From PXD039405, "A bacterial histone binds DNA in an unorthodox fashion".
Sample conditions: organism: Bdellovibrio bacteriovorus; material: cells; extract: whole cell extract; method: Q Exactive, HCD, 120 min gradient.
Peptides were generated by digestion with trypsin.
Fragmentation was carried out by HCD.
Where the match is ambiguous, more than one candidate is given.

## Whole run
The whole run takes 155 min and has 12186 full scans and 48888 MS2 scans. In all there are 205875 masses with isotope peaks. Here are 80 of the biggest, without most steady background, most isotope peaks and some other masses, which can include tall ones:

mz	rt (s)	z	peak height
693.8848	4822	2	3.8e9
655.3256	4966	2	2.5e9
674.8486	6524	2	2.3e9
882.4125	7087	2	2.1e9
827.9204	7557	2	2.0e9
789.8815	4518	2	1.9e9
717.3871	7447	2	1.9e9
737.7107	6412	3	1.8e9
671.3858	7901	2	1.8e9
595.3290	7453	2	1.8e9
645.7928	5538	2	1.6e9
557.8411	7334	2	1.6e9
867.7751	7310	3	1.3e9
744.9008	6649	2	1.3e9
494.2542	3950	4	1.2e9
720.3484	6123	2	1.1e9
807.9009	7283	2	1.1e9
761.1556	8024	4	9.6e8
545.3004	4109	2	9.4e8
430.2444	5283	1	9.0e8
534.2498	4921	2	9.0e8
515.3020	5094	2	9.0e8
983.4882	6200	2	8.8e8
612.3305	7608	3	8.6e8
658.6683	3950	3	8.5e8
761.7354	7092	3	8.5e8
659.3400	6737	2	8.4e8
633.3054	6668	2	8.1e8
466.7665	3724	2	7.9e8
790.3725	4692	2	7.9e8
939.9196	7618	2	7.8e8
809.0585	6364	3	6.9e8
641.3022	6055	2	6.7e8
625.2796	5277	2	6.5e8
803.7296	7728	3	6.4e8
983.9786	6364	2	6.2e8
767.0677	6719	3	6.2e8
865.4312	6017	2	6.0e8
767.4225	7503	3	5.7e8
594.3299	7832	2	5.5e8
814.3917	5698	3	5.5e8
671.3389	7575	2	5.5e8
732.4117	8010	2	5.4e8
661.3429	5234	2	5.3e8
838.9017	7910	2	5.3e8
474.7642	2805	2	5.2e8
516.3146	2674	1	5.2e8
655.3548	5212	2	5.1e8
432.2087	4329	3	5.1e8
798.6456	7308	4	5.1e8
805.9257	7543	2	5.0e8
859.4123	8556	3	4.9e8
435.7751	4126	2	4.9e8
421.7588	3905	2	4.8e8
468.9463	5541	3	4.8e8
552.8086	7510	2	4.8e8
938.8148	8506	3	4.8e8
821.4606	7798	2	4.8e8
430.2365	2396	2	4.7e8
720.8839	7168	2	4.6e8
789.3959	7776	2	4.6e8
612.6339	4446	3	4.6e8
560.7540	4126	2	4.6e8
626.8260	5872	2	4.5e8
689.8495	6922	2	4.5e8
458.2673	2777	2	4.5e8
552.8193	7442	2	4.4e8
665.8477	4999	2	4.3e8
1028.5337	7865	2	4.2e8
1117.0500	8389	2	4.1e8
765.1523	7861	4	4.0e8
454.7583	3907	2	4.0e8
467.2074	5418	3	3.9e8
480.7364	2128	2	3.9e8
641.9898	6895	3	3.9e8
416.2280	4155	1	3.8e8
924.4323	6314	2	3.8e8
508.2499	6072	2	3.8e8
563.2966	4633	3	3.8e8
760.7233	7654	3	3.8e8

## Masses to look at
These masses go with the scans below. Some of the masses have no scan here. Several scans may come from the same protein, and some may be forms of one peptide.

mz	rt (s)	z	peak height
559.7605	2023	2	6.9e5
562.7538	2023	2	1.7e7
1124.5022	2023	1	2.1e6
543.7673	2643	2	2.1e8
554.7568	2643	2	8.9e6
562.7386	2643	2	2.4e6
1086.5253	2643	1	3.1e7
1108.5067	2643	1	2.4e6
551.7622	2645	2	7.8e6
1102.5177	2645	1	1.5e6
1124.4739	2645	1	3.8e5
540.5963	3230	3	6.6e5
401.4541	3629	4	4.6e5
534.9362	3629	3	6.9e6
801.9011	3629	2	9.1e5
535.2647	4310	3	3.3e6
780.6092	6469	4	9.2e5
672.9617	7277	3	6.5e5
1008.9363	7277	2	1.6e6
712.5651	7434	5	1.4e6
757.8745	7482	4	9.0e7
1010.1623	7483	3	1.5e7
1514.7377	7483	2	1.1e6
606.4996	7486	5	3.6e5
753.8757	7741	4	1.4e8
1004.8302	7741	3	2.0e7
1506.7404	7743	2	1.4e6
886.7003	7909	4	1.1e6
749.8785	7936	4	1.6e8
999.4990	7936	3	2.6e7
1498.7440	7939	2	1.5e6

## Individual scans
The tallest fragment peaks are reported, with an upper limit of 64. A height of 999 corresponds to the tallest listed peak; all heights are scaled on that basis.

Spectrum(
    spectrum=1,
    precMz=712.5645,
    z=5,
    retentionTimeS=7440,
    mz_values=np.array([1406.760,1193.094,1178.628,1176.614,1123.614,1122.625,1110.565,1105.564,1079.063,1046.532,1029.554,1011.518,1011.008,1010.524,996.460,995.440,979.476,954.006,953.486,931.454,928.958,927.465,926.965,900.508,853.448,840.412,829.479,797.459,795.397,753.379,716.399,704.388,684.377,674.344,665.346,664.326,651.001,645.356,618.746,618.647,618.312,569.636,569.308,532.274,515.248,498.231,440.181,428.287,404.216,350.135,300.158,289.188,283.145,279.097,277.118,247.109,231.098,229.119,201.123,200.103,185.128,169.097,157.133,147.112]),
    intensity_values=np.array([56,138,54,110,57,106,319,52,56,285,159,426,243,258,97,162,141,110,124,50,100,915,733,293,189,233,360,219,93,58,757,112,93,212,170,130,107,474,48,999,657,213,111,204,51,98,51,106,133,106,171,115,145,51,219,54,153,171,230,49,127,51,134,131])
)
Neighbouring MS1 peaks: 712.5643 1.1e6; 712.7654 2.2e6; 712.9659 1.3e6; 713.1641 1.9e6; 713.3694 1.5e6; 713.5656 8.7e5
Ion assignments:
147.112 → y1+
289.188 → y3+
404.216 → y4+
532.274 → y5+
645.356 → y6+
716.399 → y7+
829.479 → y8+
900.508 → y9+
1029.554 → y10+
1176.614 → y11+
927.465 → y17++
684.377 → b5+
797.459 → b6+
1122.625 → b9+
1406.760 → b11+
853.448 → b14++
569.308 → b14+++
926.965 → b15++
618.312 → b15+++
1011.008 → b17++
674.344 → b17+++
1046.532 → b18++
1110.565 → b19++
201.123 → y2-NH3+
515.248 → y5-NH3+
157.133 → int AI-CO
169.097 → int PA
185.128 → int AI
200.103 → int AQ
229.119 → int LD
277.118 → int FE
440.181 → int YFE
618.647 → b15+++ M+1
1011.518 → b17++ M+1
Assignment: VVYK[Carbamidomethyl]HLPLDFHPMAM[Oxidation]PAAQYFEAIALQDAAK
ID confidence: weak, 60%
Other possibilities: VVYKH[Carbamidomethyl]LPLDFHPMAM[Oxidation]PAAQYFEAIALQDAAK - very weak, 10%; none of these - very weak, 30%
Localization is not certain.
Protein: Disulfide interchange protein (Bd0789, Q6MPQ8), if the peptide is right

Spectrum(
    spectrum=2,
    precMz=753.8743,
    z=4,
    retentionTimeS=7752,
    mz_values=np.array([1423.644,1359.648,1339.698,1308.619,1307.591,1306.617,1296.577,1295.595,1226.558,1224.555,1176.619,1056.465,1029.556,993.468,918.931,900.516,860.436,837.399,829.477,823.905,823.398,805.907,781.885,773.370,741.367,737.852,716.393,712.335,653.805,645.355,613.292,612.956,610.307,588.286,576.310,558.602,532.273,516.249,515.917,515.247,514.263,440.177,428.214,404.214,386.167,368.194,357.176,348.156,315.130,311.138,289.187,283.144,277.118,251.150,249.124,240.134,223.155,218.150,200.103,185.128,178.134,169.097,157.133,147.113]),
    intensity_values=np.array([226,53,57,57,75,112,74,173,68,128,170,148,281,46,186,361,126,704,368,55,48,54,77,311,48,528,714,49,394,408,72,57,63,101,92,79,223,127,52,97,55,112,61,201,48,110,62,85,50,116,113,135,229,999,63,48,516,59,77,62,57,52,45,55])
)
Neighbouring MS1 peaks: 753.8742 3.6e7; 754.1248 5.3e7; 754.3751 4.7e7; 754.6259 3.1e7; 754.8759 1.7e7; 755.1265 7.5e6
Ion assignments:
147.113 → y1+
218.150 → y2+
289.187 → y3+
404.214 → y4+
532.273 → y5+
645.355 → y6+
716.393 → y7+
829.477 → y8+
900.516 → y9+
1029.556 → y10+
1176.619 → y11+
1339.698 → y12+
251.150 → b2+
576.310 → b5+
860.436 → b7+
588.286 → b10++
1306.617 → b11+
653.805 → b11++
737.852 → b13++
773.370 → b14++
515.917 → b14+++
837.399 → b15++
558.602 → b15+++
918.931 → b16++
612.956 → b16+++
514.263 → y5-H2O+
515.247 → y5-NH3+
223.155 → a2+
157.133 → int AI-CO
169.097 → int PA
185.128 → int AI
200.103 → int AQ
240.134 → int PAA
249.124 → int FE-CO
277.118 → int FE
283.144 → int YF-CO
311.138 → int YF
315.130 → int QDA
348.156 → int FEA
357.176 → int LQD
368.194 → int PAAQ
386.167 → int QDAA
428.214 → int ALQD
613.292 → b16+++ M+1
Assignment: HLPLDFHPM[Oxidation]AMPAAQYFEAIALQDAAK
ID confidence: strong, 90%
Other possibilities: HLPLDFHPMAM[Oxidation]PAAQYFEAIALQDAAK - very weak, 5%
Localization is not certain.
Protein: Disulfide interchange protein (Bd0789, Q6MPQ8)

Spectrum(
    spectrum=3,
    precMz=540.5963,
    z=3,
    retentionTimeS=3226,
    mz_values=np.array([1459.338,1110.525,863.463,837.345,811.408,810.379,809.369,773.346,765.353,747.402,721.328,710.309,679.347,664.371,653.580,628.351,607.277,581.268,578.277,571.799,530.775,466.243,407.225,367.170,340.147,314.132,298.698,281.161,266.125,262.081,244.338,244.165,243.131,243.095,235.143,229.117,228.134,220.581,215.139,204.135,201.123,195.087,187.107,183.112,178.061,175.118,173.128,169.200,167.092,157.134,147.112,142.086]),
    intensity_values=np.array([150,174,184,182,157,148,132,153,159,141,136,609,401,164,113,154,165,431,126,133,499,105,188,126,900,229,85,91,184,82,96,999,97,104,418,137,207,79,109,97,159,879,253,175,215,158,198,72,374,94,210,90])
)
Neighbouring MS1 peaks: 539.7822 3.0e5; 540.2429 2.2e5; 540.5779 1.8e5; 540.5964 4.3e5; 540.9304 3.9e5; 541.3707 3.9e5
Ion assignments:
147.112 → y1+
244.165 → y2+
407.225 → y3+
664.371 → y5+
811.408 → y6+
195.087 → b2+
266.125 → b3+
367.170 → b4+
466.243 → b5+
581.268 → b6+
710.309 → b7+
809.369 → b8+
607.277 → b11++
747.402 → y6-CH4SO+
167.092 → a2+
173.128 → int TV-CO
183.112 → int TV-H2O
201.123 → int TV
229.117 → int EV
Assignment: GHATVDEVM[Oxidation]K[Carboxymethyl]AYPK
ID confidence: moderate, 75%
Other possibilities: none of these - very weak, 25%
Protein: Disulfide interchange protein (Bd0789, Q6MPQ8), if the peptide is right

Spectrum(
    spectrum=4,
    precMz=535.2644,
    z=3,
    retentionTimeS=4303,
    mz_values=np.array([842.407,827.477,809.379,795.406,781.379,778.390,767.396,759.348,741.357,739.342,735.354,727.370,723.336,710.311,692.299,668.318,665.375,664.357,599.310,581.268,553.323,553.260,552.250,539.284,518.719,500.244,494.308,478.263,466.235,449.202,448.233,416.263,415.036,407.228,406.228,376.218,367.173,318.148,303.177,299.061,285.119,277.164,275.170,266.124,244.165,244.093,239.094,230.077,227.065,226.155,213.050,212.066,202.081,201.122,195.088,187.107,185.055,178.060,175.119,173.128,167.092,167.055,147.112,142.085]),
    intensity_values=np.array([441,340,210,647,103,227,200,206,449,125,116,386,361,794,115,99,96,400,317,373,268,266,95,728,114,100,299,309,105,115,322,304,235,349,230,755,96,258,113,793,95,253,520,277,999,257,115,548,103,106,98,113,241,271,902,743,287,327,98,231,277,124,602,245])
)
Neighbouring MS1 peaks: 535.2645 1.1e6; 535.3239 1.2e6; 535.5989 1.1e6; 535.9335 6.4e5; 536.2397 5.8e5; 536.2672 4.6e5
Ion assignments:
147.112 → y1+
244.165 → y2+
407.228 → y3+
478.263 → y4+
664.357 → y5+
795.406 → y6+
195.088 → b2+
266.124 → b3+
367.173 → b4+
466.235 → b5+
581.268 → b6+
710.311 → b7+
809.379 → b8+
226.155 → y2-H2O+
448.233 → b5-H2O+
692.299 → b7-H2O+
167.092 → a2+
781.379 → a8+
552.250 → int MK[Carboxymethyl]AY
Assignment: GHATVDEVMK[Carboxymethyl]AYPK
ID confidence: moderate, 75%
Other possibilities: none of these - very weak, 25%
Protein: Disulfide interchange protein (Bd0789, Q6MPQ8), if the peptide is right

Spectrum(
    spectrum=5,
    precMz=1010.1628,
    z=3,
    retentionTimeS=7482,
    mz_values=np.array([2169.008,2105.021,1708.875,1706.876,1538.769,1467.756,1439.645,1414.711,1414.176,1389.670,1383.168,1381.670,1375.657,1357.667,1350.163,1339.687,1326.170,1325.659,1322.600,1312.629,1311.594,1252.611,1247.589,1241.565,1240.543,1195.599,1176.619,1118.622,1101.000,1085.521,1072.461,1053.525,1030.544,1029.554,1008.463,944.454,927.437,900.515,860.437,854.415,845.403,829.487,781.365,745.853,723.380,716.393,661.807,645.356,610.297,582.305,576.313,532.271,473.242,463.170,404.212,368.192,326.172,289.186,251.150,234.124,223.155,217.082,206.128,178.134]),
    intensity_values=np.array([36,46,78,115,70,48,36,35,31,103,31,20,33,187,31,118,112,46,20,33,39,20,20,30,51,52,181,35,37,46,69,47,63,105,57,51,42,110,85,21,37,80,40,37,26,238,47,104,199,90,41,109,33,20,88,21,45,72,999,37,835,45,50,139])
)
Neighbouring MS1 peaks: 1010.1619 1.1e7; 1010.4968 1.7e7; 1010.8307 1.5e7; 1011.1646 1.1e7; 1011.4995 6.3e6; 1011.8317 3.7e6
Compared with scan 2, this peptide measures about 16.00 Da heavier. Shared peaks include scan 2's y5+, y6+, y7+, y8+, y9+, y10+, y11+ and y12+. Shifted by that mass, divided by the ion's charge: scan 2's b11+ to 1322.600, b11++ to 661.807, b13++ to 745.853, b14++ to 781.365, b15++ to 845.403.
Ion assignments:
289.186 → y3+
404.212 → y4+
532.271 → y5+
645.356 → y6+
716.393 → y7+
829.487 → y8+
900.515 → y9+
1029.554 → y10+
1176.619 → y11+
1339.687 → y12+
1467.756 → y13+
1538.769 → y14+
1706.876 → y16+
2169.008 → y20+
1389.670 → y25++
251.150 → b2+
576.313 → b5+
723.380 → b6+
860.437 → b7+
1322.600 → b11+
661.807 → b11++
745.853 → b13++
781.365 → b14++
845.403 → b15++
2105.021 → y20-CH4SO+
1357.667 → y25-CH4SO++
223.155 → a2+
326.172 → int PLD
368.192 → int PAAQ
463.170 → int PM[Oxidation]AM[Oxidation]
473.242 → int PLDF
610.297 → int PLDFH
Assignment: HLPLDFHPM[Oxidation]AM[Oxidation]PAAQYFEAIALQDAAK
ID confidence: very strong, 99%
Protein: Disulfide interchange protein (Bd0789, Q6MPQ8)

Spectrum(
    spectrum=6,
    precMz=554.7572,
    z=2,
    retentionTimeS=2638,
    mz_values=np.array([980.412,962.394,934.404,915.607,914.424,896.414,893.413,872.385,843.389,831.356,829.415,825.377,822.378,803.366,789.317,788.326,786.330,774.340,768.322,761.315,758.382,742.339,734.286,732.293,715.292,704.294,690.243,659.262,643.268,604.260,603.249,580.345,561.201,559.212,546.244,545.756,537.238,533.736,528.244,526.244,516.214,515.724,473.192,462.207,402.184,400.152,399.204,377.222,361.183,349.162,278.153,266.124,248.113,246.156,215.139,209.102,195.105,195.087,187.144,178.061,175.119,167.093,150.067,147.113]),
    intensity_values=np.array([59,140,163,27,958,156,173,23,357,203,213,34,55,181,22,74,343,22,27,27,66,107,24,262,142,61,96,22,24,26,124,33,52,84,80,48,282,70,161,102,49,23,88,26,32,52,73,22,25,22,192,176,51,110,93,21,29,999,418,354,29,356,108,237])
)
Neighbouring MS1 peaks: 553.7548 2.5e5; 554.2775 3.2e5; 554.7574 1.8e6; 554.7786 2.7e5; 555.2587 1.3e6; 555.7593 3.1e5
Ion assignments:
147.113 → y1+
278.153 → y2+
377.222 → y3+
528.244 → y4+
643.268 → y5+
742.339 → y6+
843.389 → y7+
914.424 → y8+
526.244 → y9++
195.087 → b2+
266.124 → b3+
732.293 → b7+
831.356 → b8+
962.394 → b9+
825.377 → y7-H2O+
896.414 → y8-H2O+
248.113 → b3-H2O+
349.162 → b4-H2O+
167.093 → a2+
704.294 → a7+
803.366 → a8+
934.404 → a9+
545.756 → prec-H2O++
546.244 → prec-NH3++
209.102 → int HA
Assignment: GHATVDEVMK with a sodium ion in place of a proton (+21.982 Da) (unlocalised)
ID confidence: strong, 90%
Protein: Disulfide interchange protein (Bd0789, Q6MPQ8)

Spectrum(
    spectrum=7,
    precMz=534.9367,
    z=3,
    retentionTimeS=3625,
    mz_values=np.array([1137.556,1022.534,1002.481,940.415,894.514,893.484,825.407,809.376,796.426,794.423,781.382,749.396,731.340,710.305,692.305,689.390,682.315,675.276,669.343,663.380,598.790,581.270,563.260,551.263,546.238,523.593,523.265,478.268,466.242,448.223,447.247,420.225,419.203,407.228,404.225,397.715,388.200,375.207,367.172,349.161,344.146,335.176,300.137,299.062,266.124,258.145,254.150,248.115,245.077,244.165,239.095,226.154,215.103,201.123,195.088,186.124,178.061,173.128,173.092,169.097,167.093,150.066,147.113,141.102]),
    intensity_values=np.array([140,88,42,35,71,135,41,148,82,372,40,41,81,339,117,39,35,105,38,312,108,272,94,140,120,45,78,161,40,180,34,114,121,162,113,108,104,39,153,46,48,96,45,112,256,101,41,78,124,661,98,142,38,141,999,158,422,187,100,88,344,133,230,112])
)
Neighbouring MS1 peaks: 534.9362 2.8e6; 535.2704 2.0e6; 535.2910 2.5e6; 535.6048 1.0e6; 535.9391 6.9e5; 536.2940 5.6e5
Relative to scan 6, this peptide measures about 494.29 Da heavier. Recurring here: that scan's b2+, b3+ and y1+. Moved by the same mass: that scan's y4+ to 1022.534 (y8+ here), y5+ to 1137.556 (y9+ here).
Ion assignments:
147.113 → y1+
244.165 → y2+
407.228 → y3+
478.268 → y4+
663.380 → y5+
794.423 → y6+
397.715 → y6++
893.484 → y7+
447.247 → y7++
1022.534 → y8+
1137.556 → y9+
669.343 → y11++
195.088 → b2+
266.124 → b3+
367.172 → b4+
466.242 → b5+
581.270 → b6+
710.305 → b7+
809.376 → b8+
940.415 → b9+
598.790 → b11++
226.154 → y2-H2O+
248.115 → b3-H2O+
349.161 → b4-H2O+
563.260 → b6-H2O+
692.305 → b7-H2O+
167.093 → a2+
682.315 → a7+
781.382 → a8+
173.092 → int AT
173.128 → int TV-CO
201.123 → int TV
215.103 → int VD
245.077 → int DE
344.146 → int VDE
388.200 → int MK[Carbamidomethyl]A
420.225 → int K[Carbamidomethyl]AY
551.263 → int MK[Carbamidomethyl]AY
Assignment: GHATVDEVMK[Carbamidomethyl]AYPK
ID confidence: strong, 90%
Protein: Disulfide interchange protein (Bd0789, Q6MPQ8)

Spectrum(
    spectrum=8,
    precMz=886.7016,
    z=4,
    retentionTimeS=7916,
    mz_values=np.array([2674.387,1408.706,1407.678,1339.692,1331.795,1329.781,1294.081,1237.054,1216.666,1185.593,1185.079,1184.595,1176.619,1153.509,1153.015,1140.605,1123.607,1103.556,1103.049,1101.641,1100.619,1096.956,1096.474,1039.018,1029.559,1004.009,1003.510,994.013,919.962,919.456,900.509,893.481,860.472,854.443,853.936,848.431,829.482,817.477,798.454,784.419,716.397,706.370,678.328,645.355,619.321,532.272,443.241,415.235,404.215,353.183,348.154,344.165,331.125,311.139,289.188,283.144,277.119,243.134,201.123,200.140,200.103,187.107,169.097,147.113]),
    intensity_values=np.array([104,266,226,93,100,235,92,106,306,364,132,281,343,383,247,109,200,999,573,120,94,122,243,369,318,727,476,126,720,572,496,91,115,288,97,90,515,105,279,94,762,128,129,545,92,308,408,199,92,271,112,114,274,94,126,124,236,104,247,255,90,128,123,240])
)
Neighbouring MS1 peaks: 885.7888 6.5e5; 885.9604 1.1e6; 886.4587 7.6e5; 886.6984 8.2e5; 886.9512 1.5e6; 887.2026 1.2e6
Against scan 5, the neutral mass is about 515.31 Da heavier. The peaks in common include scan 5's y5+, y6+, y7+, y8+, y9+, y10+, y11+ and y12+. Shifted by that mass, divided by the ion's charge: that scan's b11++ to 919.456 (b15++ here), b13++ to 1003.510 (b17++ here), b14++ to 1039.018 (b18++ here), b15++ to 1103.049 (b19++ here).
Ion assignments:
147.113 → y1+
289.188 → y3+
404.215 → y4+
532.272 → y5+
645.355 → y6+
716.397 → y7+
829.482 → y8+
415.235 → y8++
900.509 → y9+
1029.559 → y10+
1176.619 → y11+
1339.692 → y12+
798.454 → b6+
1123.607 → b9+
853.936 → b14++
919.456 → b15++
1003.510 → b17++
1039.018 → b18++
1103.049 → b19++
1184.595 → b20++
200.140 → y2-H2O+
201.123 → y2-NH3+
169.097 → int PA
200.103 → int AQ
277.119 → int FE
283.144 → int YF-CO
311.139 → int YF
348.154 → int FEA
678.328 → int PAAQYF
919.962 → b15++ M+1
1004.009 → b17++ M+1
1103.556 → b19++ M+1
Assignment: VVYK[Carboxymethyl]HLPLDFHPMAMPAAQYFEAIALQDAAK
ID confidence: moderate, 65%
Other possibilities: none of these - very weak, 35%
Protein: Disulfide interchange protein (Bd0789, Q6MPQ8), if the peptide is right

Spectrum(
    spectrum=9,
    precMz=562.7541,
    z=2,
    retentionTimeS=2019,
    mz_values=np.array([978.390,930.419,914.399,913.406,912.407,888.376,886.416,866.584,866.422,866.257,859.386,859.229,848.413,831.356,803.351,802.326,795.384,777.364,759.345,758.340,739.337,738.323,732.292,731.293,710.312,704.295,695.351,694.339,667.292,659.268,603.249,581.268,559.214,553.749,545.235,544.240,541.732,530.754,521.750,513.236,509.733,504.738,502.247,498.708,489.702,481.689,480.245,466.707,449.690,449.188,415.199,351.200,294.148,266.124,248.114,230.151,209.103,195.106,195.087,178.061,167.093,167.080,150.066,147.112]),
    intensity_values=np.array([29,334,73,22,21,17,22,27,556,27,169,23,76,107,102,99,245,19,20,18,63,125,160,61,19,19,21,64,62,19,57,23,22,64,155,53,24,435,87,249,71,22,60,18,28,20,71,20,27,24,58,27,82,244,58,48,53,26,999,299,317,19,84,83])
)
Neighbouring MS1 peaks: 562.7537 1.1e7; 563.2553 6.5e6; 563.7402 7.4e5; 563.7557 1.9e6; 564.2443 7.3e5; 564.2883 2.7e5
Against scan 6, the neutral mass is about 15.99 Da heavier. The peaks in common include scan 6's b2+, b3+, b7+, b8+ and y1+. Moved by the same mass: scan 6's b9+ to 978.390, y2+ to 294.148, y4+ to 544.240, y5+ to 659.268, y6+ to 758.340.
Ion assignments:
147.112 → y1+
294.148 → y2+
544.240 → y4+
659.268 → y5+
758.340 → y6+
859.386 → y7+
930.419 → y8+
195.087 → b2+
266.124 → b3+
581.268 → b6+
732.292 → b7+
831.356 → b8+
978.390 → b9+
489.702 → b9++
230.151 → y2-CH4SO+
480.245 → y4-CH4SO+
694.339 → y6-CH4SO+
795.384 → y7-CH4SO+
866.422 → y8-CH4SO+
912.407 → y8-H2O+
248.114 → b3-H2O+
914.399 → b9-CH4SO+
167.093 → a2+
704.295 → a7+
530.754 → prec-CH4SO++
553.749 → prec-H2O++
209.103 → int HA
913.406 → y8-H2O+ M+1
Assignment: GHATVDEVM[Oxidation]K + a sodium ion in place of a proton (+21.982 Da) (site open)
ID confidence: strong, 90%
Protein: Disulfide interchange protein (Bd0789, Q6MPQ8)

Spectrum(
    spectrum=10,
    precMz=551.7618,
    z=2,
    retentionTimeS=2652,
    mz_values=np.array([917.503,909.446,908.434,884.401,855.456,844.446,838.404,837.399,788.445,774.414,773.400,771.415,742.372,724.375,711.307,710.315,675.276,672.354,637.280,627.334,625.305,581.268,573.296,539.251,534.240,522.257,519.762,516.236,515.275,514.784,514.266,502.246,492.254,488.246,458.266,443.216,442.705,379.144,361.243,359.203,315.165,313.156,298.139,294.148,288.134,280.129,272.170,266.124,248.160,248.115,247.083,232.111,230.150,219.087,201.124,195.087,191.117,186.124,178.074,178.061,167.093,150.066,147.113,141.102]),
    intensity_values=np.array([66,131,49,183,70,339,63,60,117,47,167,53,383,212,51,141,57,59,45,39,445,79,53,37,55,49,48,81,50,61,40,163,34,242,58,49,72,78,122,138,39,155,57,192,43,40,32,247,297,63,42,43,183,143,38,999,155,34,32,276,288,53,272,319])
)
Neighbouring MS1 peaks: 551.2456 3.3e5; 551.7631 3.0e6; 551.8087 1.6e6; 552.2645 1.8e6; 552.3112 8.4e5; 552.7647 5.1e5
Relative to scan 9, this peptide measures about 21.98 Da lighter. Shared peaks include scan 9's b2+, b3+, b6+, y1+ and y2+. Shifted by that mass: that scan's b7+ to 710.315, y4+ to 522.257, y5+ to 637.280, y7+ to 837.399, y8+ to 908.434.
Ion assignments:
147.113 → y1+
294.148 → y2+
522.257 → y4+
637.280 → y5+
837.399 → y7+
908.434 → y8+
195.087 → b2+
266.124 → b3+
581.268 → b6+
710.315 → b7+
230.150 → y2-CH4SO+
672.354 → y6-CH4SO+
773.400 → y7-CH4SO+
248.115 → b3-H2O+
167.093 → a2+
519.762 → prec-CH4SO++
838.404 → y7+ M+1
Assignment: GHATVDEVM[Oxidation]K
ID confidence: strong, 85%
Other possibilities: none of these - very weak, 15%
Protein: Disulfide interchange protein (Bd0789, Q6MPQ8)

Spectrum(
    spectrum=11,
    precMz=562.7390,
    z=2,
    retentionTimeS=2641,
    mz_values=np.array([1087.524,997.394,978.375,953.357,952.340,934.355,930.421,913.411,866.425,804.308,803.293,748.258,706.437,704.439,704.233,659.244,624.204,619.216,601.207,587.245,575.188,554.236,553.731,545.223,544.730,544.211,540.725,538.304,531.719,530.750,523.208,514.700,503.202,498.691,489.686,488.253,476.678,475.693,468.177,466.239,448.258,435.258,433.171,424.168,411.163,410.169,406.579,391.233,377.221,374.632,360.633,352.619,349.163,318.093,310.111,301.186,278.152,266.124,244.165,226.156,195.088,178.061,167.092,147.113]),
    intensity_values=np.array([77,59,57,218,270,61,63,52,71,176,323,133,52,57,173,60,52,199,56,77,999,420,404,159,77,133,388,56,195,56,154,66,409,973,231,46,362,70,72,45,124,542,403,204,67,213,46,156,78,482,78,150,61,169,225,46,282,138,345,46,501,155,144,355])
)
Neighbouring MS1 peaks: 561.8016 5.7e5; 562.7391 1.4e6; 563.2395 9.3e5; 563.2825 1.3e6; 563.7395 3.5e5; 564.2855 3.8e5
Relative to scan 6, the neutral mass is about 15.96 Da heavier. Recurring here: scan 6's b2+, b3+, y1+, y2+ and y3+. Moved by the same mass: that scan's b7+ to 748.258, b9+ to 978.375, y5+ to 659.244.
Ion assignments:
147.113 → y1+
278.152 → y2+
377.221 → y3+
659.244 → y5+
195.088 → b2+
266.124 → b3+
466.239 → b5+
619.216 → b6+
310.111 → b6++
748.258 → b7+
374.632 → b7++
424.168 → b8++
978.375 → b9+
489.686 → b9++
488.253 → y4-H2O+
349.163 → b4-H2O+
601.207 → b6-H2O+
167.092 → a2+
553.731 → prec-H2O++
554.236 → prec-H2O++ M+1
Assignment: GHATVDEVMK + a calcium ion in place of two protons (+37.947 Da) (site open)
ID confidence: strong, 90%
Protein: Disulfide interchange protein (Bd0789, Q6MPQ8)

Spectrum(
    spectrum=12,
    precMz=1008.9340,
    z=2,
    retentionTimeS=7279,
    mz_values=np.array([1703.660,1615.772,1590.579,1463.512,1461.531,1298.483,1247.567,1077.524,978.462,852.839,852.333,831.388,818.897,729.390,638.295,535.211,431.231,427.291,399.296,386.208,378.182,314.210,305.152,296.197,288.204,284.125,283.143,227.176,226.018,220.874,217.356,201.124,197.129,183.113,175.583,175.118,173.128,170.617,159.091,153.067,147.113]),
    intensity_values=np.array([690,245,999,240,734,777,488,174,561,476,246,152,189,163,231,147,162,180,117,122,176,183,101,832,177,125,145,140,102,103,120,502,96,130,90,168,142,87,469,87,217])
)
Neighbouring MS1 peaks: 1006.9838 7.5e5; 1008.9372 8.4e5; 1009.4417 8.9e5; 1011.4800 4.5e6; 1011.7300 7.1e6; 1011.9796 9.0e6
Ion assignments:
147.113 → y1+
378.182 → y3+
638.295 → y5+
1298.483 → y10+
1461.531 → y11+
1590.579 → y12+
1703.660 → y13+
852.333 → y13++
201.124 → b2+
314.210 → b3+
427.291 → b4+
183.113 → b2-H2O+
296.197 → b3-H2O+
173.128 → a2+
399.296 → a4+
227.176 → int II
852.839 → y13++ M+1
Assignment: VTIIEYSDFEC[Carbamidomethyl]PYC[Carbamidomethyl]AK, carrying a sodium ion in place of a proton (+21.982 Da) at an undetermined site
ID confidence: strong, 90%
Protein: Disulfide interchange protein (Bd0789, Q6MPQ8)

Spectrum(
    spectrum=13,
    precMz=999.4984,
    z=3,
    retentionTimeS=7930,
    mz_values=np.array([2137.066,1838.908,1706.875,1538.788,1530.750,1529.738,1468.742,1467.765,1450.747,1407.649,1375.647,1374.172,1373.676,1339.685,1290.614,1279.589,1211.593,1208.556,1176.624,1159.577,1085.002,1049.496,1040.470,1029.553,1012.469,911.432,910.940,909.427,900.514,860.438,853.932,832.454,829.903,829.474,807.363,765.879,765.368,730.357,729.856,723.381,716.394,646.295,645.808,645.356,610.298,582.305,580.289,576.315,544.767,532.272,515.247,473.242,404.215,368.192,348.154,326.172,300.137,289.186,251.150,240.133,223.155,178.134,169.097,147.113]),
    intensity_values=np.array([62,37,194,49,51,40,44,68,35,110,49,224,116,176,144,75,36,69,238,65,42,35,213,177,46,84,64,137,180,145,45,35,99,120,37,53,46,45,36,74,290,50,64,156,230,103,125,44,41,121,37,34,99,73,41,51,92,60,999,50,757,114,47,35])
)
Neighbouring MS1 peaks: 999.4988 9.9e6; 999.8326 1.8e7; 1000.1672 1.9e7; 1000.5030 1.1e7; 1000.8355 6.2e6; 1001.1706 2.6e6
Relative to scan 2, this peptide measures about 15.99 Da lighter. Shared peaks include that scan's y5+, y6+, y7+, y8+, y9+, y10+, y11+ and y12+. Shifted by that mass, divided by the ion's charge: scan 2's b10++ to 580.289, b11+ to 1290.614, b11++ to 645.808, b13++ to 729.856, b14++ to 765.368.
Ion assignments:
147.113 → y1+
289.186 → y3+
404.215 → y4+
532.272 → y5+
645.356 → y6+
716.394 → y7+
829.474 → y8+
900.514 → y9+
1029.553 → y10+
1176.624 → y11+
1339.685 → y12+
1467.765 → y13+
1538.788 → y14+
1706.875 → y16+
853.932 → y16++
2137.066 → y20+
1373.676 → y25++
251.150 → b2+
576.315 → b5+
723.381 → b6+
860.438 → b7+
544.767 → b9++
1159.577 → b10+
580.289 → b10++
1290.614 → b11+
645.808 → b11++
729.856 → b13++
1529.738 → b14+
765.368 → b14++
910.940 → b16++
515.247 → y5-NH3+
1040.470 → b18-NH3++
223.155 → a2+
169.097 → int PA
240.133 → int PAA
300.137 → int PMA
326.172 → int PLD
348.154 → int FEA
368.192 → int PAAQ
473.242 → int PLDF
610.298 → int PLDFH
730.357 → b13++ M+1
1374.172 → y25++ M+1
1530.750 → b14+ M+1
Assignment: HLPLDFHPMAMPAAQYFEAIALQDAAK
ID confidence: very strong, 99%
Protein: Disulfide interchange protein (Bd0789, Q6MPQ8)

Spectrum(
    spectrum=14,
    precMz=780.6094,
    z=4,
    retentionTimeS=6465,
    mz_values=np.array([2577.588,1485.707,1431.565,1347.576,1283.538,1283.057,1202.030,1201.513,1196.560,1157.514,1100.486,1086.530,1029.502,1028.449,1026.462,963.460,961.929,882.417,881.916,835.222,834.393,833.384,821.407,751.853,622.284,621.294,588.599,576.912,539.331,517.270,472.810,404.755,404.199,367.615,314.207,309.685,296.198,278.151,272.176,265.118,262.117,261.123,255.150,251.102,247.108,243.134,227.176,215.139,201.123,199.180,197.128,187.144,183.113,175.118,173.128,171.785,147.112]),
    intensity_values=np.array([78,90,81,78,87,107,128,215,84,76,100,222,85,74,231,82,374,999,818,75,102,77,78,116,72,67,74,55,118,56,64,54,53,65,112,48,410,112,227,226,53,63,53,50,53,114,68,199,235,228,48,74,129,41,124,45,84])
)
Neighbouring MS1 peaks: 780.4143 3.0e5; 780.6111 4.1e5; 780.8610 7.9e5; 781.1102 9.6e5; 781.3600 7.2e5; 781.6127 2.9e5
Relative to scan 12, the neutral mass is about 1102.56 Da heavier. Recurring here: that scan's b2+, b3+ and y1+.
Ion assignments:
147.112 → y1+
278.151 → y2+
621.294 → y5+
821.407 → y7+
1029.502 → y9+
1086.530 → y10+
751.853 → y13++
833.384 → y14++
881.916 → y15++
961.929 → y16++
1026.462 → y17++
1157.514 → y19++
201.123 → b2+
314.207 → b3+
261.123 → y2-NH3+
1485.707 → y13-NH3+
183.113 → b2-H2O+
296.198 → b3-H2O+
173.128 → a2+
187.144 → int TI-CO
197.128 → int TI-H2O
199.180 → int II-CO
215.139 → int TI
227.176 → int II
243.134 → int IE
251.102 → int YS
882.417 → y15++ M+1
Assignment: VTIIEYSDFEC[Carbamidomethyl]PYC[Carbamidomethyl]AK[Carbamidomethyl]GHATVDEVMK
ID confidence: moderate, 75%
Other possibilities: none of these - very weak, 25%
Protein: Disulfide interchange protein (Bd0789, Q6MPQ8), if the peptide is right

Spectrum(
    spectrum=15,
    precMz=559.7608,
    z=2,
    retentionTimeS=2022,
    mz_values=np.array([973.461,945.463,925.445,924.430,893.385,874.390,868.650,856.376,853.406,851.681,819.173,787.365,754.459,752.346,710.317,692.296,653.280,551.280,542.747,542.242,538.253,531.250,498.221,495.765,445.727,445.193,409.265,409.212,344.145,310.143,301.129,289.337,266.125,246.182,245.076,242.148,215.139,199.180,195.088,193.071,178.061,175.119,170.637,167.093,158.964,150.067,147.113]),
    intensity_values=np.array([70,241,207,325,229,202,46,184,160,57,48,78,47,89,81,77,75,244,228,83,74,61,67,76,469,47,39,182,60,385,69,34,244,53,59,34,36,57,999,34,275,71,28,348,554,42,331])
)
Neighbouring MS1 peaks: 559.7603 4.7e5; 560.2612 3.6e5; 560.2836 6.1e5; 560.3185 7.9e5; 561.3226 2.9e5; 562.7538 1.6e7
Compared with scan 11, the neutral mass is about 5.96 Da lighter. Shared peaks include that scan's b2+, b3+ and y1+. Moved by the same mass: that scan's y5+ to 653.280.
Ion assignments:
147.113 → y1+
310.143 → y2+
409.212 → y3+
538.253 → y4+
653.280 → y5+
752.346 → y6+
853.406 → y7+
924.430 → y8+
531.250 → y9++
195.088 → b2+
266.125 → b3+
710.317 → b7+
692.296 → b7-H2O+
167.093 → a2+
245.076 → int DE
344.145 → int VDE
445.193 → int TVDE
Assignment: GHATVDEVM[Dioxidation]K
ID confidence: strong, 90%
Protein: Disulfide interchange protein (Bd0789, Q6MPQ8)

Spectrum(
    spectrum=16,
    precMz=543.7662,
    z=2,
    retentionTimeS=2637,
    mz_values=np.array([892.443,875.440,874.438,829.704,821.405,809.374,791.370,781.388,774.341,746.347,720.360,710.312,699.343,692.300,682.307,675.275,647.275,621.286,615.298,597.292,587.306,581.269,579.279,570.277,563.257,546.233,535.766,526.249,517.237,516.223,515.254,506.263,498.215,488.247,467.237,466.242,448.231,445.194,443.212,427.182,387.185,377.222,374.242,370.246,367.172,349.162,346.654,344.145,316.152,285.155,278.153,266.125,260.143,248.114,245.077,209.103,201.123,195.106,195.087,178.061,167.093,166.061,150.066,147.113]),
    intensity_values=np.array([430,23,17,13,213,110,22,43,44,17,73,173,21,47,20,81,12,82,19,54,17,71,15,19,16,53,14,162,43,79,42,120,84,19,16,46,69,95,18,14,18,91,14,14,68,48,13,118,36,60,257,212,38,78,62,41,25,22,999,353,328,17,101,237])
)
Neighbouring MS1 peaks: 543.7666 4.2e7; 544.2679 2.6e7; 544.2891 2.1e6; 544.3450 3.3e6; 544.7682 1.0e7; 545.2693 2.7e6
Compared with scan 10, this peptide measures about 15.99 Da lighter. Shared peaks include scan 10's b2+, b3+, b6+, b7+ and y1+. Shifted by that mass: that scan's y2+ to 278.153, y4+ to 506.263, y5+ to 621.286, y7+ to 821.405, y8+ to 892.443.
Ion assignments:
147.113 → y1+
278.153 → y2+
377.222 → y3+
506.263 → y4+
621.286 → y5+
720.360 → y6+
821.405 → y7+
892.443 → y8+
515.254 → y9++
195.087 → b2+
266.125 → b3+
367.172 → b4+
466.242 → b5+
581.269 → b6+
710.312 → b7+
809.374 → b8+
260.143 → y2-H2O+
874.438 → y8-H2O+
248.114 → b3-H2O+
349.162 → b4-H2O+
448.231 → b5-H2O+
563.257 → b6-H2O+
692.300 → b7-H2O+
346.654 → b7-H2O++
791.370 → b8-H2O+
167.093 → a2+
781.388 → a8+
201.123 → int TV
209.103 → int HA
245.077 → int DE
316.152 → int TVD
344.145 → int VDE
387.185 → int ATVD
443.212 → int VDEV
445.194 → int TVDE
Assignment: GHATVDEVMK
ID confidence: very strong, 99%
Protein: Disulfide interchange protein (Bd0789, Q6MPQ8)

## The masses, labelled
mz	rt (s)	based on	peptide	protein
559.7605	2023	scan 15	GHATVDEVM[Dioxidation]K	Disulfide interchange protein (Q6MPQ8)
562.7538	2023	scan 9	GHATVDEVM[Oxidation]K, carrying a sodium ion in place of a proton (+21.982 Da) at an undetermined site	Disulfide interchange protein (Q6MPQ8)
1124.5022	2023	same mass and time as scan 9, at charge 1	GHATVDEVM[Oxidation]K plus a sodium ion in place of a proton (+21.982 Da), site not determined	Disulfide interchange protein (Q6MPQ8)
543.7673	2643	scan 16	GHATVDEVMK	Disulfide interchange protein (Q6MPQ8)
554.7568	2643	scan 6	GHATVDEVMK, carrying a sodium ion in place of a proton (+21.982 Da) at an undetermined site	Disulfide interchange protein (Q6MPQ8)
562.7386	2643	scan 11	GHATVDEVMK and a calcium ion in place of two protons (+37.947 Da), position not fixed by the fragments	Disulfide interchange protein (Q6MPQ8)
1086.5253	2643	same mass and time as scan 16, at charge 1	GHATVDEVMK	Disulfide interchange protein (Q6MPQ8)
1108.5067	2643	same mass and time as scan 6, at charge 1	GHATVDEVMK, carrying a sodium ion in place of a proton (+21.982 Da) at an undetermined site	Disulfide interchange protein (Q6MPQ8)
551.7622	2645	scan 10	GHATVDEVM[Oxidation]K	Disulfide interchange protein (Q6MPQ8)
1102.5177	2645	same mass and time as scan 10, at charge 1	GHATVDEVM[Oxidation]K	Disulfide interchange protein (Q6MPQ8)
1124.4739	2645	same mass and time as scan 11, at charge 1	GHATVDEVMK with a calcium ion in place of two protons (+37.947 Da); the site is not settled	Disulfide interchange protein (Q6MPQ8)
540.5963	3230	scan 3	GHATVDEVM[Oxidation]K[Carboxymethyl]AYPK (uncertain)	Disulfide interchange protein (Q6MPQ8), if the peptide is right
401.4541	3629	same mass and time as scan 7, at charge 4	GHATVDEVMK[Carbamidomethyl]AYPK	Disulfide interchange protein (Q6MPQ8)
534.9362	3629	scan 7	GHATVDEVMK[Carbamidomethyl]AYPK	Disulfide interchange protein (Q6MPQ8)
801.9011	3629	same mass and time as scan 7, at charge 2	GHATVDEVMK[Carbamidomethyl]AYPK	Disulfide interchange protein (Q6MPQ8)
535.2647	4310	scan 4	GHATVDEVMK[Carboxymethyl]AYPK (uncertain)	Disulfide interchange protein (Q6MPQ8), if the peptide is right
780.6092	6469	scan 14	VTIIEYSDFEC[Carbamidomethyl]PYC[Carbamidomethyl]AK[Carbamidomethyl]GHATVDEVMK (uncertain)	Disulfide interchange protein (Q6MPQ8), if the peptide is right
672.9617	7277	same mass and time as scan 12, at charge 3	VTIIEYSDFEC[Carbamidomethyl]PYC[Carbamidomethyl]AK + a sodium ion in place of a proton (+21.982 Da) (site open)	Disulfide interchange protein (Q6MPQ8)
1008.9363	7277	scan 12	VTIIEYSDFEC[Carbamidomethyl]PYC[Carbamidomethyl]AK and a sodium ion in place of a proton (+21.982 Da), position not fixed by the fragments	Disulfide interchange protein (Q6MPQ8)
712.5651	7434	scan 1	VVYK[Carbamidomethyl]HLPLDFHPMAM[Oxidation]PAAQYFEAIALQDAAK (uncertain)	Disulfide interchange protein (Q6MPQ8), if the peptide is right
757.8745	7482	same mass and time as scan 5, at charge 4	HLPLDFHPM[Oxidation]AM[Oxidation]PAAQYFEAIALQDAAK	Disulfide interchange protein (Q6MPQ8)
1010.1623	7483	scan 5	HLPLDFHPM[Oxidation]AM[Oxidation]PAAQYFEAIALQDAAK	Disulfide interchange protein (Q6MPQ8)
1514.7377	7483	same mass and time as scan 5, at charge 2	HLPLDFHPM[Oxidation]AM[Oxidation]PAAQYFEAIALQDAAK	Disulfide interchange protein (Q6MPQ8)
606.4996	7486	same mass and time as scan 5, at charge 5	HLPLDFHPM[Oxidation]AM[Oxidation]PAAQYFEAIALQDAAK	Disulfide interchange protein (Q6MPQ8)
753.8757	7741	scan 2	HLPLDFHPM[Oxidation]AMPAAQYFEAIALQDAAK (site uncertain)	Disulfide interchange protein (Q6MPQ8)
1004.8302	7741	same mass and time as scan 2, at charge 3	HLPLDFHPM[Oxidation]AMPAAQYFEAIALQDAAK (site uncertain)	Disulfide interchange protein (Q6MPQ8)
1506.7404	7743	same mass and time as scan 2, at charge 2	HLPLDFHPM[Oxidation]AMPAAQYFEAIALQDAAK (site uncertain)	Disulfide interchange protein (Q6MPQ8)
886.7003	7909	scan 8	VVYK[Carboxymethyl]HLPLDFHPMAMPAAQYFEAIALQDAAK (uncertain)	Disulfide interchange protein (Q6MPQ8), if the peptide is right
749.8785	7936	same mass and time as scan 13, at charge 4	HLPLDFHPMAMPAAQYFEAIALQDAAK	Disulfide interchange protein (Q6MPQ8)
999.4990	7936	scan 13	HLPLDFHPMAMPAAQYFEAIALQDAAK	Disulfide interchange protein (Q6MPQ8)
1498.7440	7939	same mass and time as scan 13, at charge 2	HLPLDFHPMAMPAAQYFEAIALQDAAK	Disulfide interchange protein (Q6MPQ8)

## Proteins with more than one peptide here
- Scans 2, 5, 6, 7, 9, 10, 11, 12, 13, 15 and 16: 4 peptides of Disulfide interchange protein (Bd0789, Q6MPQ8). These scans cover residues 101-130 and 138-164 of its 260 residues. Scans 1, 3, 4, 8 and 14 may belong here too.